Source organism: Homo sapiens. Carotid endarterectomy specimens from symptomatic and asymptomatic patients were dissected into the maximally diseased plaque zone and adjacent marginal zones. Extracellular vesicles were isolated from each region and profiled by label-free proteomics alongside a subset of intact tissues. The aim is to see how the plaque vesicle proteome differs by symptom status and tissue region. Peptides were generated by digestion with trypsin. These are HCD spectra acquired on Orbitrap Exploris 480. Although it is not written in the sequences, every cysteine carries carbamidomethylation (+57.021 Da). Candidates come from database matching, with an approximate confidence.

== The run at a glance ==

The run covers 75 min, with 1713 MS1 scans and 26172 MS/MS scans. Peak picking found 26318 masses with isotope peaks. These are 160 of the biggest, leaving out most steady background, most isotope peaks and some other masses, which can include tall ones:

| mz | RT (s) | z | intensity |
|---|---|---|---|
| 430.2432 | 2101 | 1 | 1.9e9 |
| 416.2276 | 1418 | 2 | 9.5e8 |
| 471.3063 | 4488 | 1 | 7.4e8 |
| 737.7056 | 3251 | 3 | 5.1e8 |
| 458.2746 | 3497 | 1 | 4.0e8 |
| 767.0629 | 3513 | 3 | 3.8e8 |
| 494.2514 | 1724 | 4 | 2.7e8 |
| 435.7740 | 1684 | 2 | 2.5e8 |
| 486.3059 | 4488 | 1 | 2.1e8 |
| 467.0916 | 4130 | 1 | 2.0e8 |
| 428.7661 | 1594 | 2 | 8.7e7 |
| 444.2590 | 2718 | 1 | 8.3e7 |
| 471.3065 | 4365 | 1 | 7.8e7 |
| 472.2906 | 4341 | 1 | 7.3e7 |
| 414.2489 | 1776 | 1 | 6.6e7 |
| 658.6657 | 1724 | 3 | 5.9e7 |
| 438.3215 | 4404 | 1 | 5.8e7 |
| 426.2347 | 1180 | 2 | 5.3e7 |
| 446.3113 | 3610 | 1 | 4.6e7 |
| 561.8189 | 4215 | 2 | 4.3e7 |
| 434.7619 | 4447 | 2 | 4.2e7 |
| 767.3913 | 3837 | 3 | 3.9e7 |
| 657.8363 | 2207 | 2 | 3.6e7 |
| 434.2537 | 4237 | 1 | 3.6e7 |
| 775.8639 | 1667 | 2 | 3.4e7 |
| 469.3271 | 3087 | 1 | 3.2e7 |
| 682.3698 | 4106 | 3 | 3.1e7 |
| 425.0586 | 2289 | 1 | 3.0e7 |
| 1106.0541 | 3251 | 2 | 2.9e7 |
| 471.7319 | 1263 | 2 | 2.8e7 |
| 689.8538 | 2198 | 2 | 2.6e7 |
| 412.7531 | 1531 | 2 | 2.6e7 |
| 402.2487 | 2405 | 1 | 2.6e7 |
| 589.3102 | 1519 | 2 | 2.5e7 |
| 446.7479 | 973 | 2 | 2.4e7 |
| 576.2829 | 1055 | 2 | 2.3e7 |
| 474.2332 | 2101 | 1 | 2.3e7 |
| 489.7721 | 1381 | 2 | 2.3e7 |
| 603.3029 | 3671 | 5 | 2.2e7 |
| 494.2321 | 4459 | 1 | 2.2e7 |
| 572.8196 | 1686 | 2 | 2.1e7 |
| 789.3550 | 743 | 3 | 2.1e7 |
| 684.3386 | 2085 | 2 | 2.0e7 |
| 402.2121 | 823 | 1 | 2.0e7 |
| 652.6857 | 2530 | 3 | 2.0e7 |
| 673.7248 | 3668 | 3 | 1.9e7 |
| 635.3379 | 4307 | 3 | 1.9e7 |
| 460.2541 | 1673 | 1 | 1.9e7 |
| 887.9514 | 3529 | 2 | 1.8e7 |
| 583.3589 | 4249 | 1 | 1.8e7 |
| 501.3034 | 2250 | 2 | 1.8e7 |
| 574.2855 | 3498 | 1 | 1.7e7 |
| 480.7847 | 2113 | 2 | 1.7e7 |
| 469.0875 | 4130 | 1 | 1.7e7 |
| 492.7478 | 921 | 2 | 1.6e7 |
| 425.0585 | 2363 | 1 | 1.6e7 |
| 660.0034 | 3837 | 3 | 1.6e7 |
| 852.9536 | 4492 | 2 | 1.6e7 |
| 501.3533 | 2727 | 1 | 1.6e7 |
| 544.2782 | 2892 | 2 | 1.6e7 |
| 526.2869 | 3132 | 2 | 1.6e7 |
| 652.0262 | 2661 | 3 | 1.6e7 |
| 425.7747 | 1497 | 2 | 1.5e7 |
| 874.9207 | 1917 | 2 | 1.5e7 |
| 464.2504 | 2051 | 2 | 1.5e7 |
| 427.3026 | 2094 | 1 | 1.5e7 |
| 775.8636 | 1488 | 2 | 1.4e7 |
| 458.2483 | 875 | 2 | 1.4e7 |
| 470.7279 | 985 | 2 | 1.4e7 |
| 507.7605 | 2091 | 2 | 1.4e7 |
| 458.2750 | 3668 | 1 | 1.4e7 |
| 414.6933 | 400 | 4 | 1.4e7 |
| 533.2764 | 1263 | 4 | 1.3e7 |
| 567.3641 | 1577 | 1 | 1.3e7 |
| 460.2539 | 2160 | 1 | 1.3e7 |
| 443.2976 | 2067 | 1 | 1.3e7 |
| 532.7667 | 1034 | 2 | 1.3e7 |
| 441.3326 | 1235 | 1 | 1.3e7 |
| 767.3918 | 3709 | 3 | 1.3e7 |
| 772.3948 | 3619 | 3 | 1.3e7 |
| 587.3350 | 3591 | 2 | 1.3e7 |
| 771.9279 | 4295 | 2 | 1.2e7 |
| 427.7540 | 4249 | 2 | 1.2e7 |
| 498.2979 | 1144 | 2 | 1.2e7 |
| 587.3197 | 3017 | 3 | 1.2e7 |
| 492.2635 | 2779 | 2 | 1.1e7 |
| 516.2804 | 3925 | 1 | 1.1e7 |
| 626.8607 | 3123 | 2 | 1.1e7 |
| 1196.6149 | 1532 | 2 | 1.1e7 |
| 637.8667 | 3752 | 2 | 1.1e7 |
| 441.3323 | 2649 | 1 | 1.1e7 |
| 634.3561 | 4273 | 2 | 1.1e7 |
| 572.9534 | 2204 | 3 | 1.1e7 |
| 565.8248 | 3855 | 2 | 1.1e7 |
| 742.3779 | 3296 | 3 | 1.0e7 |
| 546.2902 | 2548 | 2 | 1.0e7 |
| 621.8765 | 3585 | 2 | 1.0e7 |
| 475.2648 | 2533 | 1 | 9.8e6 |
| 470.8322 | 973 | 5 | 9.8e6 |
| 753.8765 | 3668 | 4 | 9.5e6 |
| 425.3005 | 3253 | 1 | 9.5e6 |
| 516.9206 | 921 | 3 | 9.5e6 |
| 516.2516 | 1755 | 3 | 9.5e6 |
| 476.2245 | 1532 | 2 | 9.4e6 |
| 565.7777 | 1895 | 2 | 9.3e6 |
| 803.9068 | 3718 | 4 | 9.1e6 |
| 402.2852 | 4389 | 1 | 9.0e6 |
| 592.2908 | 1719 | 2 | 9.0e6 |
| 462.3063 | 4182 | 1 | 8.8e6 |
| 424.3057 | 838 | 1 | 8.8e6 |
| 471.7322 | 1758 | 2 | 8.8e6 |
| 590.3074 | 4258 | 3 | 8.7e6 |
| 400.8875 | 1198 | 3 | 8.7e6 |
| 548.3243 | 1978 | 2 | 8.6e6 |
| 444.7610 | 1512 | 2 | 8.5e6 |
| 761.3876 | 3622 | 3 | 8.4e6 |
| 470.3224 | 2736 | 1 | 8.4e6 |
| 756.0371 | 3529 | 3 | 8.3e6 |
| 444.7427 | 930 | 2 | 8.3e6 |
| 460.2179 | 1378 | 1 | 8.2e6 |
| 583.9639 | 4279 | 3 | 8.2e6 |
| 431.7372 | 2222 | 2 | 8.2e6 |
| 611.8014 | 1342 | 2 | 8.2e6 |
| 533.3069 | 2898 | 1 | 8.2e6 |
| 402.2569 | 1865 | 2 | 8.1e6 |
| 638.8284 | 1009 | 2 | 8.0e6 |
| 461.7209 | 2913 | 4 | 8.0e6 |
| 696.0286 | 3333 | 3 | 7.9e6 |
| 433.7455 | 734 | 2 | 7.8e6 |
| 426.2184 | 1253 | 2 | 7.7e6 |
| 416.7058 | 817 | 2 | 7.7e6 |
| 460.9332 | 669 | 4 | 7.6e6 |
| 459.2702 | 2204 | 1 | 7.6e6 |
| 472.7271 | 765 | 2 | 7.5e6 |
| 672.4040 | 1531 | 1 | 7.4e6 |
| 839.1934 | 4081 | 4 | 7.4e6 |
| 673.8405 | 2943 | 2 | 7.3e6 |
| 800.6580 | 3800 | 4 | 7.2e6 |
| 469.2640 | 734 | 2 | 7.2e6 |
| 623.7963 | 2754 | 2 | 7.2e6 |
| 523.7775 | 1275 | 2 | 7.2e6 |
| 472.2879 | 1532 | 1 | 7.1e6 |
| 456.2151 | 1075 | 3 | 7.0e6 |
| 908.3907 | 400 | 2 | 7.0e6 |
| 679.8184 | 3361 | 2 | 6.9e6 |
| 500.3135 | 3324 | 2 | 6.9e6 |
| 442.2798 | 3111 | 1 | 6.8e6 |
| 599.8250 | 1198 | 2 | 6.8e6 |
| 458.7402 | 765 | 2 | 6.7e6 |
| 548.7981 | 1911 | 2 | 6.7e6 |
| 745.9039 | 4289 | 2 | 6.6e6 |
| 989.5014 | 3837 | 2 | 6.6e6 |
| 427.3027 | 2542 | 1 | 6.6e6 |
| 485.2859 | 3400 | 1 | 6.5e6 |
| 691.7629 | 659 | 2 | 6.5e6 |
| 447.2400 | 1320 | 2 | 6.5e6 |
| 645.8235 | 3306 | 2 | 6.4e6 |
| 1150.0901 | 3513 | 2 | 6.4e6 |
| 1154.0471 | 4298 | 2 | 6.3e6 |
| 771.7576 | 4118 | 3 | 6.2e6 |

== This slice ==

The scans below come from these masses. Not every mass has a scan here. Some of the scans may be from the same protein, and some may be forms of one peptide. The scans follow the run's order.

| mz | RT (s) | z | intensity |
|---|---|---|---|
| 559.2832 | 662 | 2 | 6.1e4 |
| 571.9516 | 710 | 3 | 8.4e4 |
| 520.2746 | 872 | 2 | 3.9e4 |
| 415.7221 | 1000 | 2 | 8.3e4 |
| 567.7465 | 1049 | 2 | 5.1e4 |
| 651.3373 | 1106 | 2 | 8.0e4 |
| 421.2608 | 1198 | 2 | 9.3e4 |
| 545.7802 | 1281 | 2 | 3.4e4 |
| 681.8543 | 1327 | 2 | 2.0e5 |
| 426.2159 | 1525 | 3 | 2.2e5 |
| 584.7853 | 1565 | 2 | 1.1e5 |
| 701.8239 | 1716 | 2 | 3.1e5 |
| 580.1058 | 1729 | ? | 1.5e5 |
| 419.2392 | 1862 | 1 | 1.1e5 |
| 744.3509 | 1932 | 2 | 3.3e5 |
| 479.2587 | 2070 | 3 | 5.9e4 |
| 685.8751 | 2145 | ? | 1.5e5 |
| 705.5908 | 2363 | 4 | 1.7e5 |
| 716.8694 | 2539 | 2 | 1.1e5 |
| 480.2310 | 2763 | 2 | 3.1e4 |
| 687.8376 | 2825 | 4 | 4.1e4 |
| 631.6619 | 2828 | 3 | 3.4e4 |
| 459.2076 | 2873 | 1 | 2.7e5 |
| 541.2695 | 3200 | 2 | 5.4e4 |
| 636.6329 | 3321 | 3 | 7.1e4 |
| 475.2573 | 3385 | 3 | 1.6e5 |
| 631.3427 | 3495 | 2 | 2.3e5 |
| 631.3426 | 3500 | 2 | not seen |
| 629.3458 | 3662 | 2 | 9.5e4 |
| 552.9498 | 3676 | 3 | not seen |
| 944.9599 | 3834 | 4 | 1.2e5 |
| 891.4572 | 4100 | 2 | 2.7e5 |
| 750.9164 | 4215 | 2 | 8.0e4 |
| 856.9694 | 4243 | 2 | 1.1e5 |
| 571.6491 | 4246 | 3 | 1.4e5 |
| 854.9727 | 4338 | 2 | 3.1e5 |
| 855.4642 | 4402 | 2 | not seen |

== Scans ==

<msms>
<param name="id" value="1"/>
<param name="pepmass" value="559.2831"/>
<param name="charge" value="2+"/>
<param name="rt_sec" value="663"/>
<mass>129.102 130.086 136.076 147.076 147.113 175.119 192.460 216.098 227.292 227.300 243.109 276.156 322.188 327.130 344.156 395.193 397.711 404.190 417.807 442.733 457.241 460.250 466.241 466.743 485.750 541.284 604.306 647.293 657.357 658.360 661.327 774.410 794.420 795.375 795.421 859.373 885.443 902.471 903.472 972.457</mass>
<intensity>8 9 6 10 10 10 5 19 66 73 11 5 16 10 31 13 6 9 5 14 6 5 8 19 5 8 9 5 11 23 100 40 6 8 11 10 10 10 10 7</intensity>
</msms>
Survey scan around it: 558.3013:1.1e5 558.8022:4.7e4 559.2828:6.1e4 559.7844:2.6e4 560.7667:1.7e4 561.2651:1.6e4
Rank 1: TNQIGTVNDR
How sure: confident
Other contenders: n/a
Matched peaks: 175.119: y1 | 404.190: y3 | 604.306: y5 | 661.327: y6 | 774.410: y7 | 902.471: y8 | 216.098: b2 | 344.156: b3 | 457.241: b4 | 885.443: y8-NH3 | 442.733: y8-H2O++ | 327.130: b3-NH3 | 243.109: int. NQ | 903.472: y8 M+1

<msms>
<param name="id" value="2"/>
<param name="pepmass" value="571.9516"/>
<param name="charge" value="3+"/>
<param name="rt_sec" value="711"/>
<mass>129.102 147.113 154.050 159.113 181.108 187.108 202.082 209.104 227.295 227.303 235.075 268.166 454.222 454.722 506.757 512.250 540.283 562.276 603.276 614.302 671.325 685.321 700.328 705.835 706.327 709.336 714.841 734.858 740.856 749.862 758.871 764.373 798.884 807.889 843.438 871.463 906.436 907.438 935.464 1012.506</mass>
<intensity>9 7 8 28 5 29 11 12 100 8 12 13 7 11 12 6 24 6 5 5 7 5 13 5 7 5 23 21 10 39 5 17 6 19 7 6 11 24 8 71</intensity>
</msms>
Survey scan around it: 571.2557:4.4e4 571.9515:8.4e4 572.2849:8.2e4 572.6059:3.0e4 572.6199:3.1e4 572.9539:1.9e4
Rank 1: VSVSNSQPTNESHSIK
How sure: probable
Other contenders: n/a
Matched peaks: 147.113: y1 | 1012.506: y9 | 506.757: y9++ | 614.302: y11++ | 671.325: y12++ | 714.841: y13++ | 764.373: y14++ | 807.889: y15++ | 187.108: b2 | 129.102: y1-H2O | 562.276: y10-NH3++ | 705.835: y13-H2O++ | 706.327: y13-NH3++ | 798.884: y15-H2O++ | 268.166: b3-H2O | 685.321: b7-NH3 | 159.113: a2 | 202.082: int. SN

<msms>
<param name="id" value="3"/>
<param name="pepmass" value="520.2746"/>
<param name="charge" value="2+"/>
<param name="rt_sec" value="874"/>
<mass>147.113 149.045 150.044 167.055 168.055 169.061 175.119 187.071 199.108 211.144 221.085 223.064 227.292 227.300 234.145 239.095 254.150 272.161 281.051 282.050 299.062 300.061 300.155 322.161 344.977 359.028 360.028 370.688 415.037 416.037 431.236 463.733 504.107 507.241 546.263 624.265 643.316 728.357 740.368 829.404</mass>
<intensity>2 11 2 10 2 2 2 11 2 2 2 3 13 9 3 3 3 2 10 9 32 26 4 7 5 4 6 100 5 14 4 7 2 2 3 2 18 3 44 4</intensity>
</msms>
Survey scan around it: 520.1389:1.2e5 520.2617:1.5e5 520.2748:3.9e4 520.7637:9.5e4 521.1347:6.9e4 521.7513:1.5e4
Rank 1: LPTGPPQDSK
How sure: probable
Other contenders: n/a
Matched peaks: 147.113: y1 | 234.145: y2 | 728.357: y7 | 829.404: y8 | 463.733: y9++ | 211.144: b2

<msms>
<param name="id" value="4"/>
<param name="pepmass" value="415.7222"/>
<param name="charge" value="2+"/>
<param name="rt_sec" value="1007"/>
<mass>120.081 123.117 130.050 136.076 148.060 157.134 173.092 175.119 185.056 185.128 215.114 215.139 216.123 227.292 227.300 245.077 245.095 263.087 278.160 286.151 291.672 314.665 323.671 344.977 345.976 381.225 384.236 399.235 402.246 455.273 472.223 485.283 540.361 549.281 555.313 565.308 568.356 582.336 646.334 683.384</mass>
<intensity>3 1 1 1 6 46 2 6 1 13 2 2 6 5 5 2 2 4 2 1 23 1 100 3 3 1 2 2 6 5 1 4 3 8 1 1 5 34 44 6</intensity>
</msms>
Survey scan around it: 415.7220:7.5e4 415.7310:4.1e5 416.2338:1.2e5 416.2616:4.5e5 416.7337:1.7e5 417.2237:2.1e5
Rank 1: RNLALDE
How sure: possible
Other contenders: n/a
Matched peaks: 148.060: y1 | 263.087: y2 | 384.236: b3 | 455.273: b4 | 568.356: b5 | 683.384: b6 | 130.050: y1-H2O | 245.077: y2-H2O | 540.361: a5

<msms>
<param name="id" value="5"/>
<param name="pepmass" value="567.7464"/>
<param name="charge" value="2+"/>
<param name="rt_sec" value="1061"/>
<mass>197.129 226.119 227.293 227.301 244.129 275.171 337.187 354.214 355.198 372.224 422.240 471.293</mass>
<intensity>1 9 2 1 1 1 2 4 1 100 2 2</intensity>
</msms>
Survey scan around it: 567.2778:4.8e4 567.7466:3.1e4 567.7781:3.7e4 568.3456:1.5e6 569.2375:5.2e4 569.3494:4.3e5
Rank 1: unassigned

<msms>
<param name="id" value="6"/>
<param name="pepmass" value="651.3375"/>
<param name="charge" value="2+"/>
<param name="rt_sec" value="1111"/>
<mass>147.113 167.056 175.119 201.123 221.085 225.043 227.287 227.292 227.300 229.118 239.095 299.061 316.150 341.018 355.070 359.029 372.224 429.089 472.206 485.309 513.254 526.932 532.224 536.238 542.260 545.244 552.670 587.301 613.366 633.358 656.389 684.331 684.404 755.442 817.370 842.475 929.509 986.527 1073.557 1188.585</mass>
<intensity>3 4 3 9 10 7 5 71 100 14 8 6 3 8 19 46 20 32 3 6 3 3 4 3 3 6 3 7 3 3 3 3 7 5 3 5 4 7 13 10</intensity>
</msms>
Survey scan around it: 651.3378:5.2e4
Rank 1: IDSGSSAAQLPQK
How sure: confident
Other contenders: n/a
Matched peaks: 147.113: y1 | 372.224: y3 | 485.309: y4 | 613.366: y5 | 684.404: y6 | 755.442: y7 | 842.475: y8 | 929.509: y9 | 986.527: y10 | 1073.557: y11 | 1188.585: y12 | 229.118: b2 | 316.150: b3 | 817.370: b9 | 201.123: a2

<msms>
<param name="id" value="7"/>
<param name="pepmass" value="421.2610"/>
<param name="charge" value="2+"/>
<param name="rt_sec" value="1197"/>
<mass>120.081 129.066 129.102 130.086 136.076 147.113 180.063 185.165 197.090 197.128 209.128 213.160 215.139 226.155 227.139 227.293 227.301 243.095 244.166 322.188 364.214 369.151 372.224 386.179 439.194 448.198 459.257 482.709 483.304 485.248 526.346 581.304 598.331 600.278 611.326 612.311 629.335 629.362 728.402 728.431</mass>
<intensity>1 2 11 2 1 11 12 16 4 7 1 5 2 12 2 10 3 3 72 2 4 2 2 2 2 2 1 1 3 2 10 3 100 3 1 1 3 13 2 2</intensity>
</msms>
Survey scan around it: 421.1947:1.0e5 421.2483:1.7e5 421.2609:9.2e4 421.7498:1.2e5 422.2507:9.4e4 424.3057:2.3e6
Rank 1: LVGISQPK
How sure: confident
Other contenders: n/a
Matched peaks: 147.113: y1 | 244.166: y2 | 372.224: y3 | 459.257: y4 | 629.362: y6 | 728.431: y7 | 213.160: b2 | 129.102: y1-H2O | 130.086: y1-NH3 | 226.155: y2-H2O | 227.139: y2-NH3 | 185.165: a2

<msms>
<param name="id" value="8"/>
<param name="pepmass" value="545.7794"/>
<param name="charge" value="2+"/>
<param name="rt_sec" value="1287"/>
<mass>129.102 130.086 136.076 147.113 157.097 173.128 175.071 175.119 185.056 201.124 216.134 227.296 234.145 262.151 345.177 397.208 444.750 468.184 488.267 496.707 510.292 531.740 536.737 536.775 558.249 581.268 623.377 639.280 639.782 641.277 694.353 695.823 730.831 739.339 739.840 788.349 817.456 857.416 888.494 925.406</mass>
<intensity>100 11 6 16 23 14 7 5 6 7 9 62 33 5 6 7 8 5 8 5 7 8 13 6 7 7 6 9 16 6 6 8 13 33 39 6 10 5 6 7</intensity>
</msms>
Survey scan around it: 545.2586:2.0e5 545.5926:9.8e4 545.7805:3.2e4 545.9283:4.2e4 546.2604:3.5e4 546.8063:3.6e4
Rank 1: DSAGHILYSK
How sure: confident
Other contenders: n/a
Matched peaks: 147.113: y1 | 234.145: y2 | 397.208: y3 | 510.292: y4 | 623.377: y5 | 817.456: y7 | 888.494: y8 | 444.750: y8++ | 488.267: y9++ | 468.184: b5 | 581.268: b6 | 694.353: b7 | 857.416: b8 | 129.102: y1-H2O | 130.086: y1-NH3 | 216.134: y2-H2O | 185.056: b2-H2O | 175.071: a2 | 536.775: parent-H2O++ | 136.076: Y immonium

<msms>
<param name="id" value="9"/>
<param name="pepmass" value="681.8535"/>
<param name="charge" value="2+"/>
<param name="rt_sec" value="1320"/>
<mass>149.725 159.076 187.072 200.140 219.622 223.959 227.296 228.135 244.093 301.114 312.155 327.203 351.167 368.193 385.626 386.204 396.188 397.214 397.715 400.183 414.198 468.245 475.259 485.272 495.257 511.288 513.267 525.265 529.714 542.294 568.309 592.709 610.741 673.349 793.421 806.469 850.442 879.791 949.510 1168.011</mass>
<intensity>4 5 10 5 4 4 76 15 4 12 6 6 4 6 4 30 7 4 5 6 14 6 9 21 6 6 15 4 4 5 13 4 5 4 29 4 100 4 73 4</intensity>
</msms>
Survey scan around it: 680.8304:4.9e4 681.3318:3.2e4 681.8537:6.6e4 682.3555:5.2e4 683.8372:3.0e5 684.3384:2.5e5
Rank 1: GEGGIVGPQGPP[Oxidation]GPK
How sure: likely
Other contenders: n/a
Matched peaks: 511.288: y5 | 568.309: y6 | 793.421: y8 | 397.214: y8++ | 850.442: y9 | 949.510: y10 | 475.259: y10++ | 187.072: b2 | 244.093: b3 | 301.114: b4 | 414.198: b5 | 513.267: b6 | 396.188: b5-H2O | 495.257: b6-H2O | 159.076: a2 | 386.204: a5 | 485.272: a6 | 228.135: int. GGI | 327.203: int. GGIV

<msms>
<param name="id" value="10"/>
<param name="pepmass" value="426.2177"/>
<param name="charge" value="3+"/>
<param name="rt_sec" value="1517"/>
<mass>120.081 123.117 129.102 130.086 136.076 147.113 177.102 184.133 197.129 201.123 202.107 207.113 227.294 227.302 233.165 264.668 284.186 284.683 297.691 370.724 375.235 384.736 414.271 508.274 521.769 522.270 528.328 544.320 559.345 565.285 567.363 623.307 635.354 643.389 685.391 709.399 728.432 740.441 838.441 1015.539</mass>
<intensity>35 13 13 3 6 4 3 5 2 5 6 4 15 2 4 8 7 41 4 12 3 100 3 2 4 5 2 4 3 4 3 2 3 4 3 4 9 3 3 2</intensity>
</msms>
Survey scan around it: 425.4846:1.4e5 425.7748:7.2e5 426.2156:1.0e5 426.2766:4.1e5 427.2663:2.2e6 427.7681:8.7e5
Rank 1: FSGFEASHGPIK
How sure: confident
Other contenders: n/a
Matched peaks: 147.113: y1 | 414.271: y4 | 709.399: y7 | 838.441: y8 | 521.769: y10++ | 565.285: y11++ | 129.102: y1-H2O | 130.086: y1-NH3 | 207.113: a2 | 120.081: F immonium

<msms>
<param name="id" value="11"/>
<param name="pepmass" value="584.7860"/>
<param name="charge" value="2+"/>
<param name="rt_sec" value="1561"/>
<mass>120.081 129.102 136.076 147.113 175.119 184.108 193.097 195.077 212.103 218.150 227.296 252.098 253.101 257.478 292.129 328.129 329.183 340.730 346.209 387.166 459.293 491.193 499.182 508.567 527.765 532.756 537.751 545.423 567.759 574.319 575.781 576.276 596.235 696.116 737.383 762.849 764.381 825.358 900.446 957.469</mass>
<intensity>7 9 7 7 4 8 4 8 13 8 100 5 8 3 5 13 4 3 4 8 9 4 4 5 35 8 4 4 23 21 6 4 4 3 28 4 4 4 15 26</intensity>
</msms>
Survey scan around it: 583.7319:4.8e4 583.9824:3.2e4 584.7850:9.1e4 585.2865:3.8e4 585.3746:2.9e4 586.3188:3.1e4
Rank 1: NPGYYDIQAK
How sure: confident
Other contenders: n/a
Matched peaks: 147.113: y1 | 218.150: y2 | 346.209: y3 | 459.293: y4 | 574.319: y5 | 737.383: y6 | 900.446: y7 | 957.469: y8 | 527.765: y9++ | 212.103: b2 | 129.102: y1-H2O | 329.183: y3-NH3 | 195.077: b2-NH3 | 252.098: b3-NH3 | 184.108: a2 | 575.781: parent-H2O++ | 576.276: parent-NH3++ | 499.182: int. GYYD | 596.235: int. PGYYD | 136.076: Y immonium

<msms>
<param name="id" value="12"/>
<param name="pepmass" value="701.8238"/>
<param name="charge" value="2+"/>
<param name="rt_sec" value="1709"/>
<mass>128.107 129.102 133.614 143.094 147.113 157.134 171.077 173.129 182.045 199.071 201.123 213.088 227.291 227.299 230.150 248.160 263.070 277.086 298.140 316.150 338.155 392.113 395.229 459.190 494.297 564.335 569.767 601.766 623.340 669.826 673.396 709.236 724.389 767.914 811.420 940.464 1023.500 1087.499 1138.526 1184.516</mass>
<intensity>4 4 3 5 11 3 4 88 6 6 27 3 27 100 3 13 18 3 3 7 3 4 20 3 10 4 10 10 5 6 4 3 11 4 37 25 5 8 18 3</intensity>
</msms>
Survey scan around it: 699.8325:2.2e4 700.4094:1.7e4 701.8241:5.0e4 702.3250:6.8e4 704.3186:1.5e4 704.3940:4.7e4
Rank 1: TVDM[Oxidation]ESTEVFTK
How sure: confident
Other contenders: n/a
Matched peaks: 147.113: y1 | 248.160: y2 | 395.229: y3 | 494.297: y4 | 623.340: y5 | 724.389: y6 | 811.420: y7 | 940.464: y8 | 1087.499: y9 | 601.766: y10++ | 201.123: b2 | 316.150: b3 | 129.102: y1-H2O | 230.150: y2-H2O | 1023.500: y9-CH4SO | 1138.526: y10-CH4SO | 1184.516: y10-H2O | 569.767: y10-CH4SO++ | 298.140: b3-H2O | 173.129: a2 | 669.826: parent-CH4SO++ | 263.070: int. DM[Oxidation] | 277.086: int. M[Oxidation]E | 392.113: int. DM[Oxidation]E

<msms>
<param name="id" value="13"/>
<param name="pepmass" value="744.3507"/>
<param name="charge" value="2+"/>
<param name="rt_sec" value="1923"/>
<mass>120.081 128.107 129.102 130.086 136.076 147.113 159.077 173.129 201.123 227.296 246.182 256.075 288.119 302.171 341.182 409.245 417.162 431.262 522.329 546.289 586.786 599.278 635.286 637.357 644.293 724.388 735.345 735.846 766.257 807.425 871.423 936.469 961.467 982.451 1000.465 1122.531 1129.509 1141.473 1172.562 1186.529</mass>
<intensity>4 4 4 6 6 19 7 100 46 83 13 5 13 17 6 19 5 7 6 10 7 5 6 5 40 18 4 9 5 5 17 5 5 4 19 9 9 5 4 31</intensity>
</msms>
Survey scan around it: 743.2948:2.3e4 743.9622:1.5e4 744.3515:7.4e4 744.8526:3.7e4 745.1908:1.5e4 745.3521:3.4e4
Rank 1: SITGEEM[Oxidation]SDIYVK
How sure: confident
Other contenders: n/a
Matched peaks: 147.113: y1 | 246.182: y2 | 409.245: y3 | 522.329: y4 | 637.357: y5 | 724.388: y6 | 871.423: y7 | 1000.465: y8 | 1129.509: y9 | 1186.529: y10 | 644.293: y11++ | 201.123: b2 | 302.171: b3 | 129.102: y1-H2O | 130.086: y1-NH3 | 807.425: y7-CH4SO | 936.469: y8-CH4SO | 982.451: y8-H2O | 1122.531: y10-CH4SO | 635.286: y11-H2O++ | 341.182: b4-H2O | 173.129: a2 | 735.345: parent-H2O++ | 159.077: int. TG | 288.119: int. TGE | 417.162: int. TGEE | 136.076: Y immonium

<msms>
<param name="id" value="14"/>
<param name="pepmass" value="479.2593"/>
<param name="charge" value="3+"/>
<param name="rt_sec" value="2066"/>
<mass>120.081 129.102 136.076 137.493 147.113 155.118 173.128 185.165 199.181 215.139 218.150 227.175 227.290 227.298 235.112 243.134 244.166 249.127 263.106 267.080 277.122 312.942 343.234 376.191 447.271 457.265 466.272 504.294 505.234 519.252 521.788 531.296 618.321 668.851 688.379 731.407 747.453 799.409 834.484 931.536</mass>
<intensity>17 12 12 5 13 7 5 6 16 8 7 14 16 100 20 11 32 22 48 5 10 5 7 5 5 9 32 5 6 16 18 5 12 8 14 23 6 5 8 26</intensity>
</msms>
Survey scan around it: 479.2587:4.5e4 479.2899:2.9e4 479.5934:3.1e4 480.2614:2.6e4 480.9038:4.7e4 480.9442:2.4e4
Rank 1: VM[Dioxidation]IEPSGPIHVPK
How sure: probable
Other contenders: n/a
Matched peaks: 147.113: y1 | 244.166: y2 | 343.234: y3 | 747.453: y7 | 834.484: y8 | 931.536: y9 | 466.272: y9++ | 668.851: y12++ | 263.106: b2 | 376.191: b3 | 505.234: b4 | 129.102: y1-H2O | 457.265: y9-H2O++ | 521.788: y10-H2O++ | 235.112: a2 | 447.271: int. PIHV

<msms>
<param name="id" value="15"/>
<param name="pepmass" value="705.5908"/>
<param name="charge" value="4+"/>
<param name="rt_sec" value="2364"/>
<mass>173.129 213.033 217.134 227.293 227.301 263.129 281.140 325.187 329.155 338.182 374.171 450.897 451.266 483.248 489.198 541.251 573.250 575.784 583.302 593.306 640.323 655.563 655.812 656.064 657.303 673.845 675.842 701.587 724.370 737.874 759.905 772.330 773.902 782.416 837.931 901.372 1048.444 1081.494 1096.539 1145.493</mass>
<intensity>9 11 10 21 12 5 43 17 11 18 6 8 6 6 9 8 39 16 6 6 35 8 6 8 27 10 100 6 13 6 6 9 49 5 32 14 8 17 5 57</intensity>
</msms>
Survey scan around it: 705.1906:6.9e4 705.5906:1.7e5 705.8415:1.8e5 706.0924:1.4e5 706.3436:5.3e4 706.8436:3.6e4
Rank 1: SIHLSDERNLNAPVQPFEDPEHM[Oxidation]K
How sure: confident
Other contenders: n/a
Matched peaks: 657.303: y5 | 329.155: y5++ | 772.330: y6 | 901.372: y7 | 1048.444: y8 | 1145.493: y9 | 573.250: y9++ | 655.563: y22++++ | 338.182: b3 | 451.266: b4 | 583.302: b10++ | 640.323: b11++ | 675.842: b12++ | 450.897: b12+++ | 724.370: b13++ | 483.248: b13+++ | 773.902: b14++ | 837.931: b15++ | 593.306: y5-CH4SO | 1081.494: y9-CH4SO | 541.251: y9-CH4SO++ | 217.134: b4-H2O++ | 173.129: a2 | 325.187: int. PVQ | 374.171: int. PFE | 489.198: int. PFED | 655.812: y22++++ M+1 | 656.064: y22++++ M+2

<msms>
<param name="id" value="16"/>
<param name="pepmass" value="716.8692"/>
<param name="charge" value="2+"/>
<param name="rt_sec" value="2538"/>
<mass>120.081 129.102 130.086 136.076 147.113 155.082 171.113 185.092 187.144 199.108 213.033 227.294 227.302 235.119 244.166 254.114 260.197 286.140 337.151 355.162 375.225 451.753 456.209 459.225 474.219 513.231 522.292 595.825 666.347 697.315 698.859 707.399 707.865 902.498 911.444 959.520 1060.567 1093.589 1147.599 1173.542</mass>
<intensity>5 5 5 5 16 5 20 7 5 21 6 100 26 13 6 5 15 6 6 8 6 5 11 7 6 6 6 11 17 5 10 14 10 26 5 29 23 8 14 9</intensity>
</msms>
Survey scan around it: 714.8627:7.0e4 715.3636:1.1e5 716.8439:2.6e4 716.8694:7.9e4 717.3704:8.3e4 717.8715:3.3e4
Rank 1: TPSSTGPSPVFDIK
How sure: confident
Other contenders: n/a
Matched peaks: 147.113: y1 | 260.197: y2 | 375.225: y3 | 522.292: y4 | 902.498: y8 | 451.753: y8++ | 959.520: y9 | 1060.567: y10 | 1147.599: y11 | 666.347: y13++ | 199.108: b2 | 286.140: b3 | 474.219: b5 | 911.444: b10 | 1173.542: b12 | 129.102: y1-H2O | 130.086: y1-NH3 | 355.162: b4-H2O | 456.209: b5-H2O | 513.231: b6-H2O | 697.315: b8-H2O | 171.113: a2 | 707.865: parent-H2O++ | 155.082: int. GP | 185.092: int. PS | 459.225: int. PVFD | 120.081: F immonium

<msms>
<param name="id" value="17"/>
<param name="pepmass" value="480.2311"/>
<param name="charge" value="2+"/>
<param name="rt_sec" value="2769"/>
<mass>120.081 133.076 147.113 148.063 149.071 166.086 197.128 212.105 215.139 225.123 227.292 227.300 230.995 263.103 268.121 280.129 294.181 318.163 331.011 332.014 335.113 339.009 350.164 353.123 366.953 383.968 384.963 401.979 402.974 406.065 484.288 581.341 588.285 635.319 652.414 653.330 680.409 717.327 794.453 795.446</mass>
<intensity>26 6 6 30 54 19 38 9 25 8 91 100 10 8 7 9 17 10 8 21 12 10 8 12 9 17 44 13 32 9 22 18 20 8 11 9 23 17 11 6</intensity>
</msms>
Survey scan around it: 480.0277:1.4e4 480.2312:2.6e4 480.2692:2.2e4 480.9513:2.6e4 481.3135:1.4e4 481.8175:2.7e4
Rank 1: ELEFM[Oxidation]FK
How sure: confident
Other contenders: n/a
Matched peaks: 147.113: y1 | 294.181: y2 | 588.285: y4 | 717.327: y5 | 653.330: y5-CH4SO | 350.164: y5-H2O++ | 225.123: b2-H2O | 215.139: a2 | 120.081: F immonium

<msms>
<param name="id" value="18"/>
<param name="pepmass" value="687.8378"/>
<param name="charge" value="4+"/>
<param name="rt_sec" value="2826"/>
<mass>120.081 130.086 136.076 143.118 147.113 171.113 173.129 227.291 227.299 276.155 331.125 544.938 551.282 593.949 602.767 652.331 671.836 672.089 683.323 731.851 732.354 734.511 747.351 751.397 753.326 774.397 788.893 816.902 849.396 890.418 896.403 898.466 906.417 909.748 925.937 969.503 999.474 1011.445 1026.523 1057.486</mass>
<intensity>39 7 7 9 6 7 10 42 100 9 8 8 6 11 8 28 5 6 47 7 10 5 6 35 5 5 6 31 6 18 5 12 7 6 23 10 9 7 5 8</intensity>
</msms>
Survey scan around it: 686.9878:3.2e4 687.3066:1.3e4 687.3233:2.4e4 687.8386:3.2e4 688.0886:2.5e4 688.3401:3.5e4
Rank 1: ITEEERHVQDQPLGM[Oxidation]AFVTFQEK
How sure: probable
Other contenders: n/a
Matched peaks: 147.113: y1 | 276.155: y2 | 551.282: y4 | 652.331: y5 | 751.397: y6 | 898.466: y7 | 969.503: y8 | 683.323: b11++ | 731.851: b12++ | 816.902: b14++ | 544.938: b14+++ | 890.418: b15++ | 593.949: b15+++ | 925.937: b16++ | 999.474: b17++ | 130.086: y1-NH3 | 671.836: parent-CH4SO++++ | 143.118: int. LG-CO | 171.113: int. LG | 120.081: F immonium | 672.089: parent-CH4SO++++ M+1 | 732.354: b12++ M+1

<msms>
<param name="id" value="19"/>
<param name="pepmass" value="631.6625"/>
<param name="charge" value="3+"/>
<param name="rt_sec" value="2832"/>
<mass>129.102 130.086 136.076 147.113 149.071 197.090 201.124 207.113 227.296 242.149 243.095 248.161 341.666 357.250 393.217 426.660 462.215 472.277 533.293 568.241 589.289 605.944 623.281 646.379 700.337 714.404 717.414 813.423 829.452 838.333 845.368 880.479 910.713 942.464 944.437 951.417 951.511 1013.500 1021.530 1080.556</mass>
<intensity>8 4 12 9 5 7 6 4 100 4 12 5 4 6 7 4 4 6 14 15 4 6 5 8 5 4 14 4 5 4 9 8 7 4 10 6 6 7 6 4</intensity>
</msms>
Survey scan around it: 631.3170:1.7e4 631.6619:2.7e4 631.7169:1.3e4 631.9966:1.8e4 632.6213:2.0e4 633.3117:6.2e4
Rank 1: AGREQTGLEAYALGLDTK
How sure: confident
Other contenders: n/a
Matched peaks: 147.113: y1 | 248.161: y2 | 533.293: y5 | 646.379: y6 | 717.414: y7 | 880.479: y8 | 951.511: y9 | 1080.556: y10 | 700.337: b7 | 813.423: b8 | 942.464: b9 | 1013.500: b10 | 129.102: y1-H2O | 130.086: y1-NH3 | 341.666: b7-H2O++ | 242.149: int. ALG | 136.076: Y immonium

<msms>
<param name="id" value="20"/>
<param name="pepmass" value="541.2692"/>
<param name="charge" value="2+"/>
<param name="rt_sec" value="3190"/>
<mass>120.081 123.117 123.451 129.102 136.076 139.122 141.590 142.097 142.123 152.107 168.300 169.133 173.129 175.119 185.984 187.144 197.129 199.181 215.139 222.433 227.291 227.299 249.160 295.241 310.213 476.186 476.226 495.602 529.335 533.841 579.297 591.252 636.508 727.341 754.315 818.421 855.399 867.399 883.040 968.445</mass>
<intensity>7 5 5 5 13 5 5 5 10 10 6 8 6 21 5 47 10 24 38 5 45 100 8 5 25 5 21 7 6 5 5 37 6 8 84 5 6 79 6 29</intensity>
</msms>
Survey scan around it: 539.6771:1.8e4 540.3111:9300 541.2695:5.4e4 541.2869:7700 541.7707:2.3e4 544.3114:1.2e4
Rank 1: LTIYDWDR
How sure: confident
Other contenders: n/a
Matched peaks: 175.119: y1 | 476.226: y3 | 591.252: y4 | 754.315: y5 | 867.399: y6 | 968.445: y7 | 215.139: b2 | 197.129: b2-H2O | 310.213: b3-H2O | 187.144: a2 | 136.076: Y immonium

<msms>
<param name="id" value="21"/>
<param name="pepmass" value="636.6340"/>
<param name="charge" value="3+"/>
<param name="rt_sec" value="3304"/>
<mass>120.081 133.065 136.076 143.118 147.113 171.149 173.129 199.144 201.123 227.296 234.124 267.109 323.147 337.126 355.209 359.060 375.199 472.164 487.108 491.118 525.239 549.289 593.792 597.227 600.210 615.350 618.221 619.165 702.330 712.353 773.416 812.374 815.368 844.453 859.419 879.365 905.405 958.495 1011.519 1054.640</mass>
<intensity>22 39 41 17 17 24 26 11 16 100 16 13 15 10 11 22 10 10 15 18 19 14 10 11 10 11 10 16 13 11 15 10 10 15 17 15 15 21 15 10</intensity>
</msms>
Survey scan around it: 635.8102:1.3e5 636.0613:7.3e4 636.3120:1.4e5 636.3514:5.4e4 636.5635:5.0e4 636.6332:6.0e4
Rank 1: VADGYSENNVFYGHHAK
How sure: probable
Other contenders: n/a
Matched peaks: 147.113: y1 | 355.209: y3 | 549.289: y5 | 712.353: y6 | 859.419: y7 | 958.495: y8 | 593.792: y10++ | 201.123: y2-NH3 | 143.118: a2 | 120.081: F immonium | 136.076: Y immonium

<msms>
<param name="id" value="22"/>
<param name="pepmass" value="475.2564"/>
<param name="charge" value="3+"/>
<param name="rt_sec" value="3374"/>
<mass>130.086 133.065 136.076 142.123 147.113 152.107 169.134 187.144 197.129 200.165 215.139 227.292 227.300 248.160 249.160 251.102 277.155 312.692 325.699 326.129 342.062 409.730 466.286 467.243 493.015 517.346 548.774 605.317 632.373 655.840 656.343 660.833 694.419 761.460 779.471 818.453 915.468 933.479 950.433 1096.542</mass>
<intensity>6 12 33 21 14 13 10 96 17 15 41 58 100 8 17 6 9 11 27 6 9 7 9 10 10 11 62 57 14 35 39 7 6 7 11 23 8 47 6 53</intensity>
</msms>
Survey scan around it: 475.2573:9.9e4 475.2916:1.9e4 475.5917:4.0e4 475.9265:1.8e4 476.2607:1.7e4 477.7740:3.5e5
Against scan 20, the neutral mass is about 342.22 Da heavier. Recurring here: scan 20's b2. Moved by the same mass: scan 20's y1 to 517.346 (y4 here), y3 to 818.453 (y6 here), y4 to 933.479 (y7 here), y5 to 1096.542 (y8 here).
Rank 1: LTIYDWDRLTK
How sure: confident
Other contenders: n/a
Matched peaks: 147.113: y1 | 248.160: y2 | 517.346: y4 | 632.373: y5 | 818.453: y6 | 409.730: y6++ | 933.479: y7 | 467.243: y7++ | 1096.542: y8 | 548.774: y8++ | 605.317: y9++ | 655.840: y10++ | 215.139: b2 | 130.086: y1-NH3 | 915.468: y7-H2O | 197.129: b2-H2O | 187.144: a2 | 249.160: int. IY-CO | 277.155: int. IY | 136.076: Y immonium | 656.343: y10++ M+1

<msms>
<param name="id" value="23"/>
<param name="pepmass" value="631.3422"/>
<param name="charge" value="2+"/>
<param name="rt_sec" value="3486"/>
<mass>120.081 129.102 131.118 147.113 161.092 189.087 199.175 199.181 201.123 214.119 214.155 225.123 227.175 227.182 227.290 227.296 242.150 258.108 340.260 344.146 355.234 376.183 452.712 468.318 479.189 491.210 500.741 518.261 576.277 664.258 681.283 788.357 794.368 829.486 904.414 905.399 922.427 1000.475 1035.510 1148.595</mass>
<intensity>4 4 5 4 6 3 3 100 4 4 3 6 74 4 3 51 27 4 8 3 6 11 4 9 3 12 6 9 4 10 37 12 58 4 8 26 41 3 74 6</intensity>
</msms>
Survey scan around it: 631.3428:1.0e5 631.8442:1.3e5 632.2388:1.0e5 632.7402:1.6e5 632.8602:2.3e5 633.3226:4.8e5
Rank 1: LIIQIW[Trp->Kynurenin]DNDK
How sure: probable
Other contenders: n/a
Matched peaks: 147.113: y1 | 376.183: y3 | 491.210: y4 | 681.283: y5 | 794.368: y6 | 922.427: y7 | 1035.510: y8 | 518.261: y8++ | 1148.595: y9 | 227.175: b2 | 340.260: b3 | 468.318: b4 | 129.102: y1-H2O | 664.258: y5-NH3 | 904.414: y7-H2O | 905.399: y7-NH3 | 452.712: y7-H2O++ | 199.181: a2 | 214.155: int. IQ-CO | 242.150: int. IQ | 355.234: int. IIQ

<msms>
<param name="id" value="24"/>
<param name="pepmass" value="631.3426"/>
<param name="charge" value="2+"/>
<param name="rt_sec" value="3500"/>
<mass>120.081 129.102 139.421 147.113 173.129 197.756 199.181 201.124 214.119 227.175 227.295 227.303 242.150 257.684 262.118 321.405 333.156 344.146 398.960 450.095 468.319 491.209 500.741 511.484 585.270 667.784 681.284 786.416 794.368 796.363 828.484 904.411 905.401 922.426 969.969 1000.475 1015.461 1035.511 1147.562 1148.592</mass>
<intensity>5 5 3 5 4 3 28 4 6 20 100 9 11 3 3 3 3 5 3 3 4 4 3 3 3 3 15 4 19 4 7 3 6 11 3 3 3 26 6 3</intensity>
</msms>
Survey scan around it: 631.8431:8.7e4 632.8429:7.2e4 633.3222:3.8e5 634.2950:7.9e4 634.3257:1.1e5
The same precursor as scan 23 and at about the same time. Shared peaks include that scan's b4, y1, y4, y5, y6, y7, y8 and y9.
Rank 1: LIIQIW[Trp->Kynurenin]DNDK
How sure: probable
Other contenders: n/a
Matched peaks: 147.113: y1 | 491.209: y4 | 681.284: y5 | 794.368: y6 | 922.426: y7 | 1035.511: y8 | 1148.592: y9 | 227.175: b2 | 468.319: b4 | 129.102: y1-H2O | 904.411: y7-H2O | 905.401: y7-NH3 | 199.181: a2 | 242.150: int. IQ

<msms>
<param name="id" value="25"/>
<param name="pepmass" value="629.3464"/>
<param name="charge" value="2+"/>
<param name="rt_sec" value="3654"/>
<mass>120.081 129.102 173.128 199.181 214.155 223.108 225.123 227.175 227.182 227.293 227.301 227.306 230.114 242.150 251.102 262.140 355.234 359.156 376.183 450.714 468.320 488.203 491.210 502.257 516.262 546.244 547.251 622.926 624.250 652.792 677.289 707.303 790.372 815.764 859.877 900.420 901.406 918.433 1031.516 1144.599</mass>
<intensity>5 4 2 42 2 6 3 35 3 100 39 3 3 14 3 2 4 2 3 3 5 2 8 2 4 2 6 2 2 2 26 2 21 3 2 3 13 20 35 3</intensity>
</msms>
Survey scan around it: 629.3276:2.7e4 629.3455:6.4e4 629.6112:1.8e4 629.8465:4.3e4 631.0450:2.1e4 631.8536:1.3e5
Compared with scan 23, this peptide measures about 3.99 Da lighter. The peaks in common include scan 23's b2, b4, y3 and y4. Shifted by that mass, divided by the ion's charge: that scan's y5 to 677.289, y6 to 790.372, y7 to 918.433, y8 to 1031.516, y8++ to 516.262.
Rank 1: LIIQIWDNDK
How sure: confident
Other contenders: n/a
Matched peaks: 262.140: y2 | 376.183: y3 | 491.210: y4 | 677.289: y5 | 790.372: y6 | 918.433: y7 | 1031.516: y8 | 516.262: y8++ | 1144.599: y9 | 227.175: b2 | 468.320: b4 | 129.102: y1-H2O | 359.156: y3-NH3 | 900.420: y7-H2O | 901.406: y7-NH3 | 450.714: y7-H2O++ | 199.181: a2 | 214.155: int. IQ-CO | 242.150: int. IQ | 355.234: int. IIQ

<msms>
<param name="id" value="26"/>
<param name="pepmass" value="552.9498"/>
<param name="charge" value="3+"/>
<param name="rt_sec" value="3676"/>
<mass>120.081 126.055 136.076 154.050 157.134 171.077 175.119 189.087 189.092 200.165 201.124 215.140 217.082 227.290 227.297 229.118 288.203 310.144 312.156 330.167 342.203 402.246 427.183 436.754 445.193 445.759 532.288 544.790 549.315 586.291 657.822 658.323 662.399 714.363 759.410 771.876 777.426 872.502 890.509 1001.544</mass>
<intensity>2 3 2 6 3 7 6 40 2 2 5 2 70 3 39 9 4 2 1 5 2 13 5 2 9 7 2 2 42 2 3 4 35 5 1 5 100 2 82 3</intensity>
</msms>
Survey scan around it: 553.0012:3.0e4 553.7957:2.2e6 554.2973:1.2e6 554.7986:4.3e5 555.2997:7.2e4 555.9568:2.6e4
Rank 1: LSEDLGVQEYVEFK isolated at M+1
How sure: possible
Other contenders: n/a
Matched peaks: 771.876: y13++ | 201.124: b2 | 330.167: b3 | 445.193: b4 | 714.363: b7 | 312.156: b3-H2O | 427.183: b4-H2O | 120.081: F immonium | 136.076: Y immonium

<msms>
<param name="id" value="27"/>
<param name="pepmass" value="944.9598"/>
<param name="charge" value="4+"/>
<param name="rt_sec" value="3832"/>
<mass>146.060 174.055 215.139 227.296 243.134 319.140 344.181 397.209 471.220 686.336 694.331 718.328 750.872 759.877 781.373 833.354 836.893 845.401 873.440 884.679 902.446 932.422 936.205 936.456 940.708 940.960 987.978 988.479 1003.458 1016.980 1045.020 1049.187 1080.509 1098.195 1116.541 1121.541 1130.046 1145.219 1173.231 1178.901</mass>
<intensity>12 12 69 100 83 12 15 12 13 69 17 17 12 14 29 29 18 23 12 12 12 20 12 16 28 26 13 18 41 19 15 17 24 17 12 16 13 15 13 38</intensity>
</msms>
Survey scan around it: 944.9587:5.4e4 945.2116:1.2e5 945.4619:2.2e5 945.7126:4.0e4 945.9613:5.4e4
Rank 1: IETAAM[Oxidation]DGTLRETLVQDNIQW[Trp->Kynurenin]PTGLAVDYHNER
How sure: possible
Other contenders: n/a
Matched peaks: 718.328: y5 | 833.354: y6 | 932.422: y7 | 1003.458: y8 | 1116.541: y9 | 686.336: y12++ | 781.373: y13++ | 845.401: y14++ | 1080.509: y18++ | 1130.046: y19++ | 1121.541: y29+++ | 1145.219: y30+++ | 1178.901: y31+++ | 243.134: b2 | 344.181: b3 | 759.877: b14++ | 873.440: b16++ | 987.978: b18++ | 836.893: y14-NH3++ | 397.209: b4-H2O | 694.331: b13-H2O++ | 750.872: b14-H2O++ | 215.139: a2 | 940.708: parent-NH3++++ | 319.140: int. QW[Trp->Kynurenin] | 471.220: int. QDNI | 940.960: parent-NH3++++ M+1 | 988.479: b18++ M+1

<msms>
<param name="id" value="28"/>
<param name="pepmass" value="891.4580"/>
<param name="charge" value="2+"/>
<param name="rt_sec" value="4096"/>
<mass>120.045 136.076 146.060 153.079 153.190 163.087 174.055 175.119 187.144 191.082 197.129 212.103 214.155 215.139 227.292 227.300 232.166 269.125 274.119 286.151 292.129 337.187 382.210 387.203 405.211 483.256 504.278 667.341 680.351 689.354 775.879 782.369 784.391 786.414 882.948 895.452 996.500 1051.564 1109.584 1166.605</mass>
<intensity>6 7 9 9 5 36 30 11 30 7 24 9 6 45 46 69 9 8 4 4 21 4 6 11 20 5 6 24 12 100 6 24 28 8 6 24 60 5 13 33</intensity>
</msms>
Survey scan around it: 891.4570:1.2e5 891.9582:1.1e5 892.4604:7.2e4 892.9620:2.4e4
Rank 1: ITW[Trp->Kynurenin]PNGLTLDYVTER
How sure: probable
Other contenders: n/a
Matched peaks: 175.119: y1 | 504.278: y4 | 667.341: y5 | 782.369: y6 | 895.452: y7 | 996.500: y8 | 1109.584: y9 | 1166.605: y10 | 689.354: y12++ | 784.391: y13++ | 215.139: b2 | 405.211: b3 | 786.414: b7 | 286.151: y2-H2O | 680.351: y12-H2O++ | 775.879: y13-NH3++ | 197.129: b2-H2O | 387.203: b3-H2O | 187.144: a2 | 882.948: parent-NH3++ | 212.103: int. PN | 269.125: int. PNG | 274.119: int. TW[Trp->Kynurenin]-H2O | 292.129: int. TW[Trp->Kynurenin] | 382.210: int. PNGL | 483.256: int. PNGLT | 136.076: Y immonium

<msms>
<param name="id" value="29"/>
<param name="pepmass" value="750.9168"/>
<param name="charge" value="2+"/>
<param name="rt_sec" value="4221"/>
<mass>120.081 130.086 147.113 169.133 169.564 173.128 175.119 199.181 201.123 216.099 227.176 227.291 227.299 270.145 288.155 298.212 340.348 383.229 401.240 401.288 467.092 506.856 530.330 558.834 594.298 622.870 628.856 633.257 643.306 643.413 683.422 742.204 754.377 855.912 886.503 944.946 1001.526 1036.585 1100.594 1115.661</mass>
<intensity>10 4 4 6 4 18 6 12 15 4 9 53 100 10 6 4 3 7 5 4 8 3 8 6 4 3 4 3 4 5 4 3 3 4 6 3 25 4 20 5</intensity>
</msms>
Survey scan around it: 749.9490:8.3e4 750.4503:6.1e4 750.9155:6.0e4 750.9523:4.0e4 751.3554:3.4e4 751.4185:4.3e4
Rank 1: SLSLVDNEIELLR
How sure: confident
Other contenders: n/a
Matched peaks: 175.119: y1 | 401.288: y3 | 530.330: y4 | 643.413: y5 | 886.503: y7 | 1001.526: y8 | 1100.594: y9 | 201.123: b2 | 288.155: b3 | 401.240: b4 | 270.145: b3-H2O | 383.229: b4-H2O | 173.128: a2

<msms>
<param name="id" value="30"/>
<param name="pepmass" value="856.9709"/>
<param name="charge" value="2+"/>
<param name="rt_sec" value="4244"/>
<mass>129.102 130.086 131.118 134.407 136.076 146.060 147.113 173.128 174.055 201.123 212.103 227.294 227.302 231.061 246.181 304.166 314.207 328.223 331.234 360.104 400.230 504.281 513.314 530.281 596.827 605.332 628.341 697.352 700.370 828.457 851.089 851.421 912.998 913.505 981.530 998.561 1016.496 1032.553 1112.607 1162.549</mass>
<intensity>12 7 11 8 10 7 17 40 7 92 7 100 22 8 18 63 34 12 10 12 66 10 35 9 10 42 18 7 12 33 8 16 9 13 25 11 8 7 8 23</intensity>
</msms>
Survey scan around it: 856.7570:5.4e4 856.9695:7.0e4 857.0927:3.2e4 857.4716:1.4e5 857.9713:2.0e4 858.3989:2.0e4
Rank 1: TVLW[Trp->Kynurenin]PNGLSLDIPAGR
How sure: probable
Other contenders: n/a
Matched peaks: 400.230: y4 | 513.314: y5 | 628.341: y6 | 828.457: y8 | 998.561: y10 | 1112.607: y11 | 605.332: y12++ | 700.370: y13++ | 201.123: b2 | 314.207: b3 | 504.281: b4 | 981.530: y10-NH3 | 173.128: a2 | 212.103: int. PN | 304.166: int. LW[Trp->Kynurenin]

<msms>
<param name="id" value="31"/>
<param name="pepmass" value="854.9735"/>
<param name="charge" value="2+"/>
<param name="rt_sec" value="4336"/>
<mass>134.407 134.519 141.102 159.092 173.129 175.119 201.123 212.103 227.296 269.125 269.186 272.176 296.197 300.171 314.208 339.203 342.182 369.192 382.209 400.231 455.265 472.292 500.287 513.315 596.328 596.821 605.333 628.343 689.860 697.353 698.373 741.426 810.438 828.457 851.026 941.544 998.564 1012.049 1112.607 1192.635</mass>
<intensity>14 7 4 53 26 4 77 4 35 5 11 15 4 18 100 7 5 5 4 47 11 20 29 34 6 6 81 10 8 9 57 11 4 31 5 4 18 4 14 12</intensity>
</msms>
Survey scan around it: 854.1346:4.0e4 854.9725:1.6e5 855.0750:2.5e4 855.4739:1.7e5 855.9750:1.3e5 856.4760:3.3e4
Relative to scan 30, this peptide measures about 3.99 Da lighter. Recurring here: scan 30's b3, y4, y5, y6, y8, y10, y11 and y12++. Shifted by that mass, divided by the ion's charge: scan 30's b4 to 500.287, y13++ to 698.373.
Rank 1: TVLWPNGLSLDIPAGR
How sure: confident
Other contenders: n/a
Matched peaks: 175.119: y1 | 400.231: y4 | 513.315: y5 | 628.343: y6 | 741.426: y7 | 828.457: y8 | 941.544: y9 | 998.564: y10 | 1112.607: y11 | 605.333: y12++ | 698.373: y13++ | 201.123: b2 | 314.208: b3 | 500.287: b4 | 1192.635: y12-NH3 | 596.328: y12-H2O++ | 596.821: y12-NH3++ | 689.860: y13-NH3++ | 296.197: b3-H2O | 173.129: a2 | 472.292: a4 | 212.103: int. PN | 269.125: int. PNG | 272.176: int. LW-CO | 300.171: int. LW | 339.203: int. IPAG | 382.209: int. PNGL | 159.092: W immonium

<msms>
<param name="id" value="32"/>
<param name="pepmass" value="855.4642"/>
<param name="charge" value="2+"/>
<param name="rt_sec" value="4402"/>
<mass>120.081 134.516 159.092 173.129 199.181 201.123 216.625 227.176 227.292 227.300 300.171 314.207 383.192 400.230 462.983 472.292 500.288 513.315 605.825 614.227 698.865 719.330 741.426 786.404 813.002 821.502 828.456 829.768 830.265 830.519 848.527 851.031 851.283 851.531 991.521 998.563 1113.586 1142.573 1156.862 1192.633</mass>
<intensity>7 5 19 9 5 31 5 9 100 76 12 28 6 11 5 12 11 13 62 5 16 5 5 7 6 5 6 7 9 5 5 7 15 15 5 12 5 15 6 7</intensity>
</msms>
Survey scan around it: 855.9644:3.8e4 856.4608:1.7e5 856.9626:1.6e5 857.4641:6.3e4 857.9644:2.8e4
Relative to scan 31, the neutral mass is about 0.98 Da heavier. The peaks in common include that scan's b2, b3, b4, y4, y5, y7, y8 and y10. Shifted by that mass, divided by the ion's charge: that scan's y11 to 1113.586, y12++ to 605.825, y13++ to 698.865.
Rank 1: TVLWPN[Deamidated]GLSLDIPAGR
How sure: confident
Other contenders: n/a
Matched peaks: 400.230: y4 | 513.315: y5 | 741.426: y7 | 828.456: y8 | 998.563: y10 | 1113.586: y11 | 605.825: y12++ | 698.865: y13++ | 201.123: b2 | 314.207: b3 | 500.288: b4 | 1192.633: y12-H2O | 173.129: a2 | 472.292: a4 | 383.192: int. PN[Deamidated]GL | 159.092: W immonium

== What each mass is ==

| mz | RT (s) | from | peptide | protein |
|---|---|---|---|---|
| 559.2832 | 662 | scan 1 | TNQIGTVNDR | IST1 |
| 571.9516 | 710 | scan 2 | VSVSNSQPTNESHSIK | SLC29A1 |
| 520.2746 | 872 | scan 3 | LPTGPPQDSK | LRRC32 |
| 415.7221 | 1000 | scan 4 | RNLALDE (uncertain) | CYBRD1, if the peptide is right |
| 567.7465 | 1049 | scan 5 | not assigned | - |
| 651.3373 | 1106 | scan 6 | IDSGSSAAQLPQK | SDC3 |
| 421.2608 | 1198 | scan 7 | LVGISQPK | PTPRJ |
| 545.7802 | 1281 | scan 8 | DSAGHILYSK | TMED10 |
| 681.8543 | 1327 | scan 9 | GEGGIVGPQGPP[Oxidation]GPK (uncertain) | COL8A1, if the peptide is right |
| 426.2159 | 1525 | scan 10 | FSGFEASHGPIK | PTPRJ |
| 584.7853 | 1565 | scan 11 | NPGYYDIQAK | ITLN1 (or a close relative) |
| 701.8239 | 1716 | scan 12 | TVDM[Oxidation]ESTEVFTK | CSN1S2 of Bos taurus, a contaminant |
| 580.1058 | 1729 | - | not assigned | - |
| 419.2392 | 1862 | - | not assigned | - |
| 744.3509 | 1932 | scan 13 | SITGEEM[Oxidation]SDIYVK | MYOF |
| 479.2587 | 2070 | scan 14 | VM[Dioxidation]IEPSGPIHVPK | NPNT |
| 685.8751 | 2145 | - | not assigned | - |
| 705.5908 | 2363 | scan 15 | SIHLSDERNLNAPVQPFEDPEHM[Oxidation]K | LRP1 |
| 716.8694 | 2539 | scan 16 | TPSSTGPSPVFDIK | PTPRJ |
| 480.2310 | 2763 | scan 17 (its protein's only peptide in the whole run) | ELEFM[Oxidation]FK | CLEC2L (rests on one peptide) |
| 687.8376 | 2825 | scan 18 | ITEEERHVQDQPLGM[Oxidation]AFVTFQEK | TMEM63A |
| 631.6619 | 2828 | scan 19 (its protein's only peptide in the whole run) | AGREQTGLEAYALGLDTK | LSS (rests on one peptide) |
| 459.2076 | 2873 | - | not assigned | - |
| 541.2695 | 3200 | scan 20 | LTIYDWDR | MYOF |
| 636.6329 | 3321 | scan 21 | VADGYSENNVFYGHHAK | WDR1 |
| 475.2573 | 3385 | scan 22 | LTIYDWDRLTK | MYOF |
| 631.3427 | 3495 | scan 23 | LIIQIW[Trp->Kynurenin]DNDK | MYOF |
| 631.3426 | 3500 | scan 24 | LIIQIW[Trp->Kynurenin]DNDK | MYOF |
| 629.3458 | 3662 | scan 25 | LIIQIWDNDK | MYOF |
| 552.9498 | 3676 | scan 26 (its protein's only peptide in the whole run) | LSEDLGVQEYVEFK isolated at M+1 (only a guess) | ALG11, if the peptide is right (rests on one peptide) |
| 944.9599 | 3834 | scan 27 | IETAAM[Oxidation]DGTLRETLVQDNIQW[Trp->Kynurenin]PTGLAVDYHNER (only a guess) | LRP1, if the peptide is right |
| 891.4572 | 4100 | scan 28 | ITW[Trp->Kynurenin]PNGLTLDYVTER | LRP1 |
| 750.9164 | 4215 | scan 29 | SLSLVDNEIELLR | LRRC32 |
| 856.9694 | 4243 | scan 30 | TVLW[Trp->Kynurenin]PNGLSLDIPAGR | LRP1 |
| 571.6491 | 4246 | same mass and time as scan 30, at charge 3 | TVLW[Trp->Kynurenin]PNGLSLDIPAGR | LRP1 |
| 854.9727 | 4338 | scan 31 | TVLWPNGLSLDIPAGR | LRP1 |
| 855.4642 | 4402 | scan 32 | TVLWPN[Deamidated]GLSLDIPAGR | LRP1 |

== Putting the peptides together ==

- Scans 3 and 29: 2 peptides of Transforming growth factor beta activator LRRC32 (LRRC32, Q14392). These scans cover residues 279-288 and 447-459 of its 662 residues.
- Scans 7, 10 and 16: 3 peptides of Receptor-type tyrosine-protein phosphatase eta (PTPRJ, Q12913). These scans cover residues 113-126, 837-848 and 1050-1057 of its 1337 residues.
- Scans 13, 20, 22, 23, 24 and 25: 4 peptides of Myoferlin (MYOF, Q9NZM1). These scans cover residues 440-450, 1806-1818 and 1883-1892 of its 2061 residues.
- Scans 15, 28, 30, 31 and 32: 3 peptides of Prolow-density lipoprotein receptor-related protein 1 (LRP1, Q07954). These scans cover residues 697-712, 2211-2234 and 3188-3202 of its 4544 residues. Scan 27 may belong here too.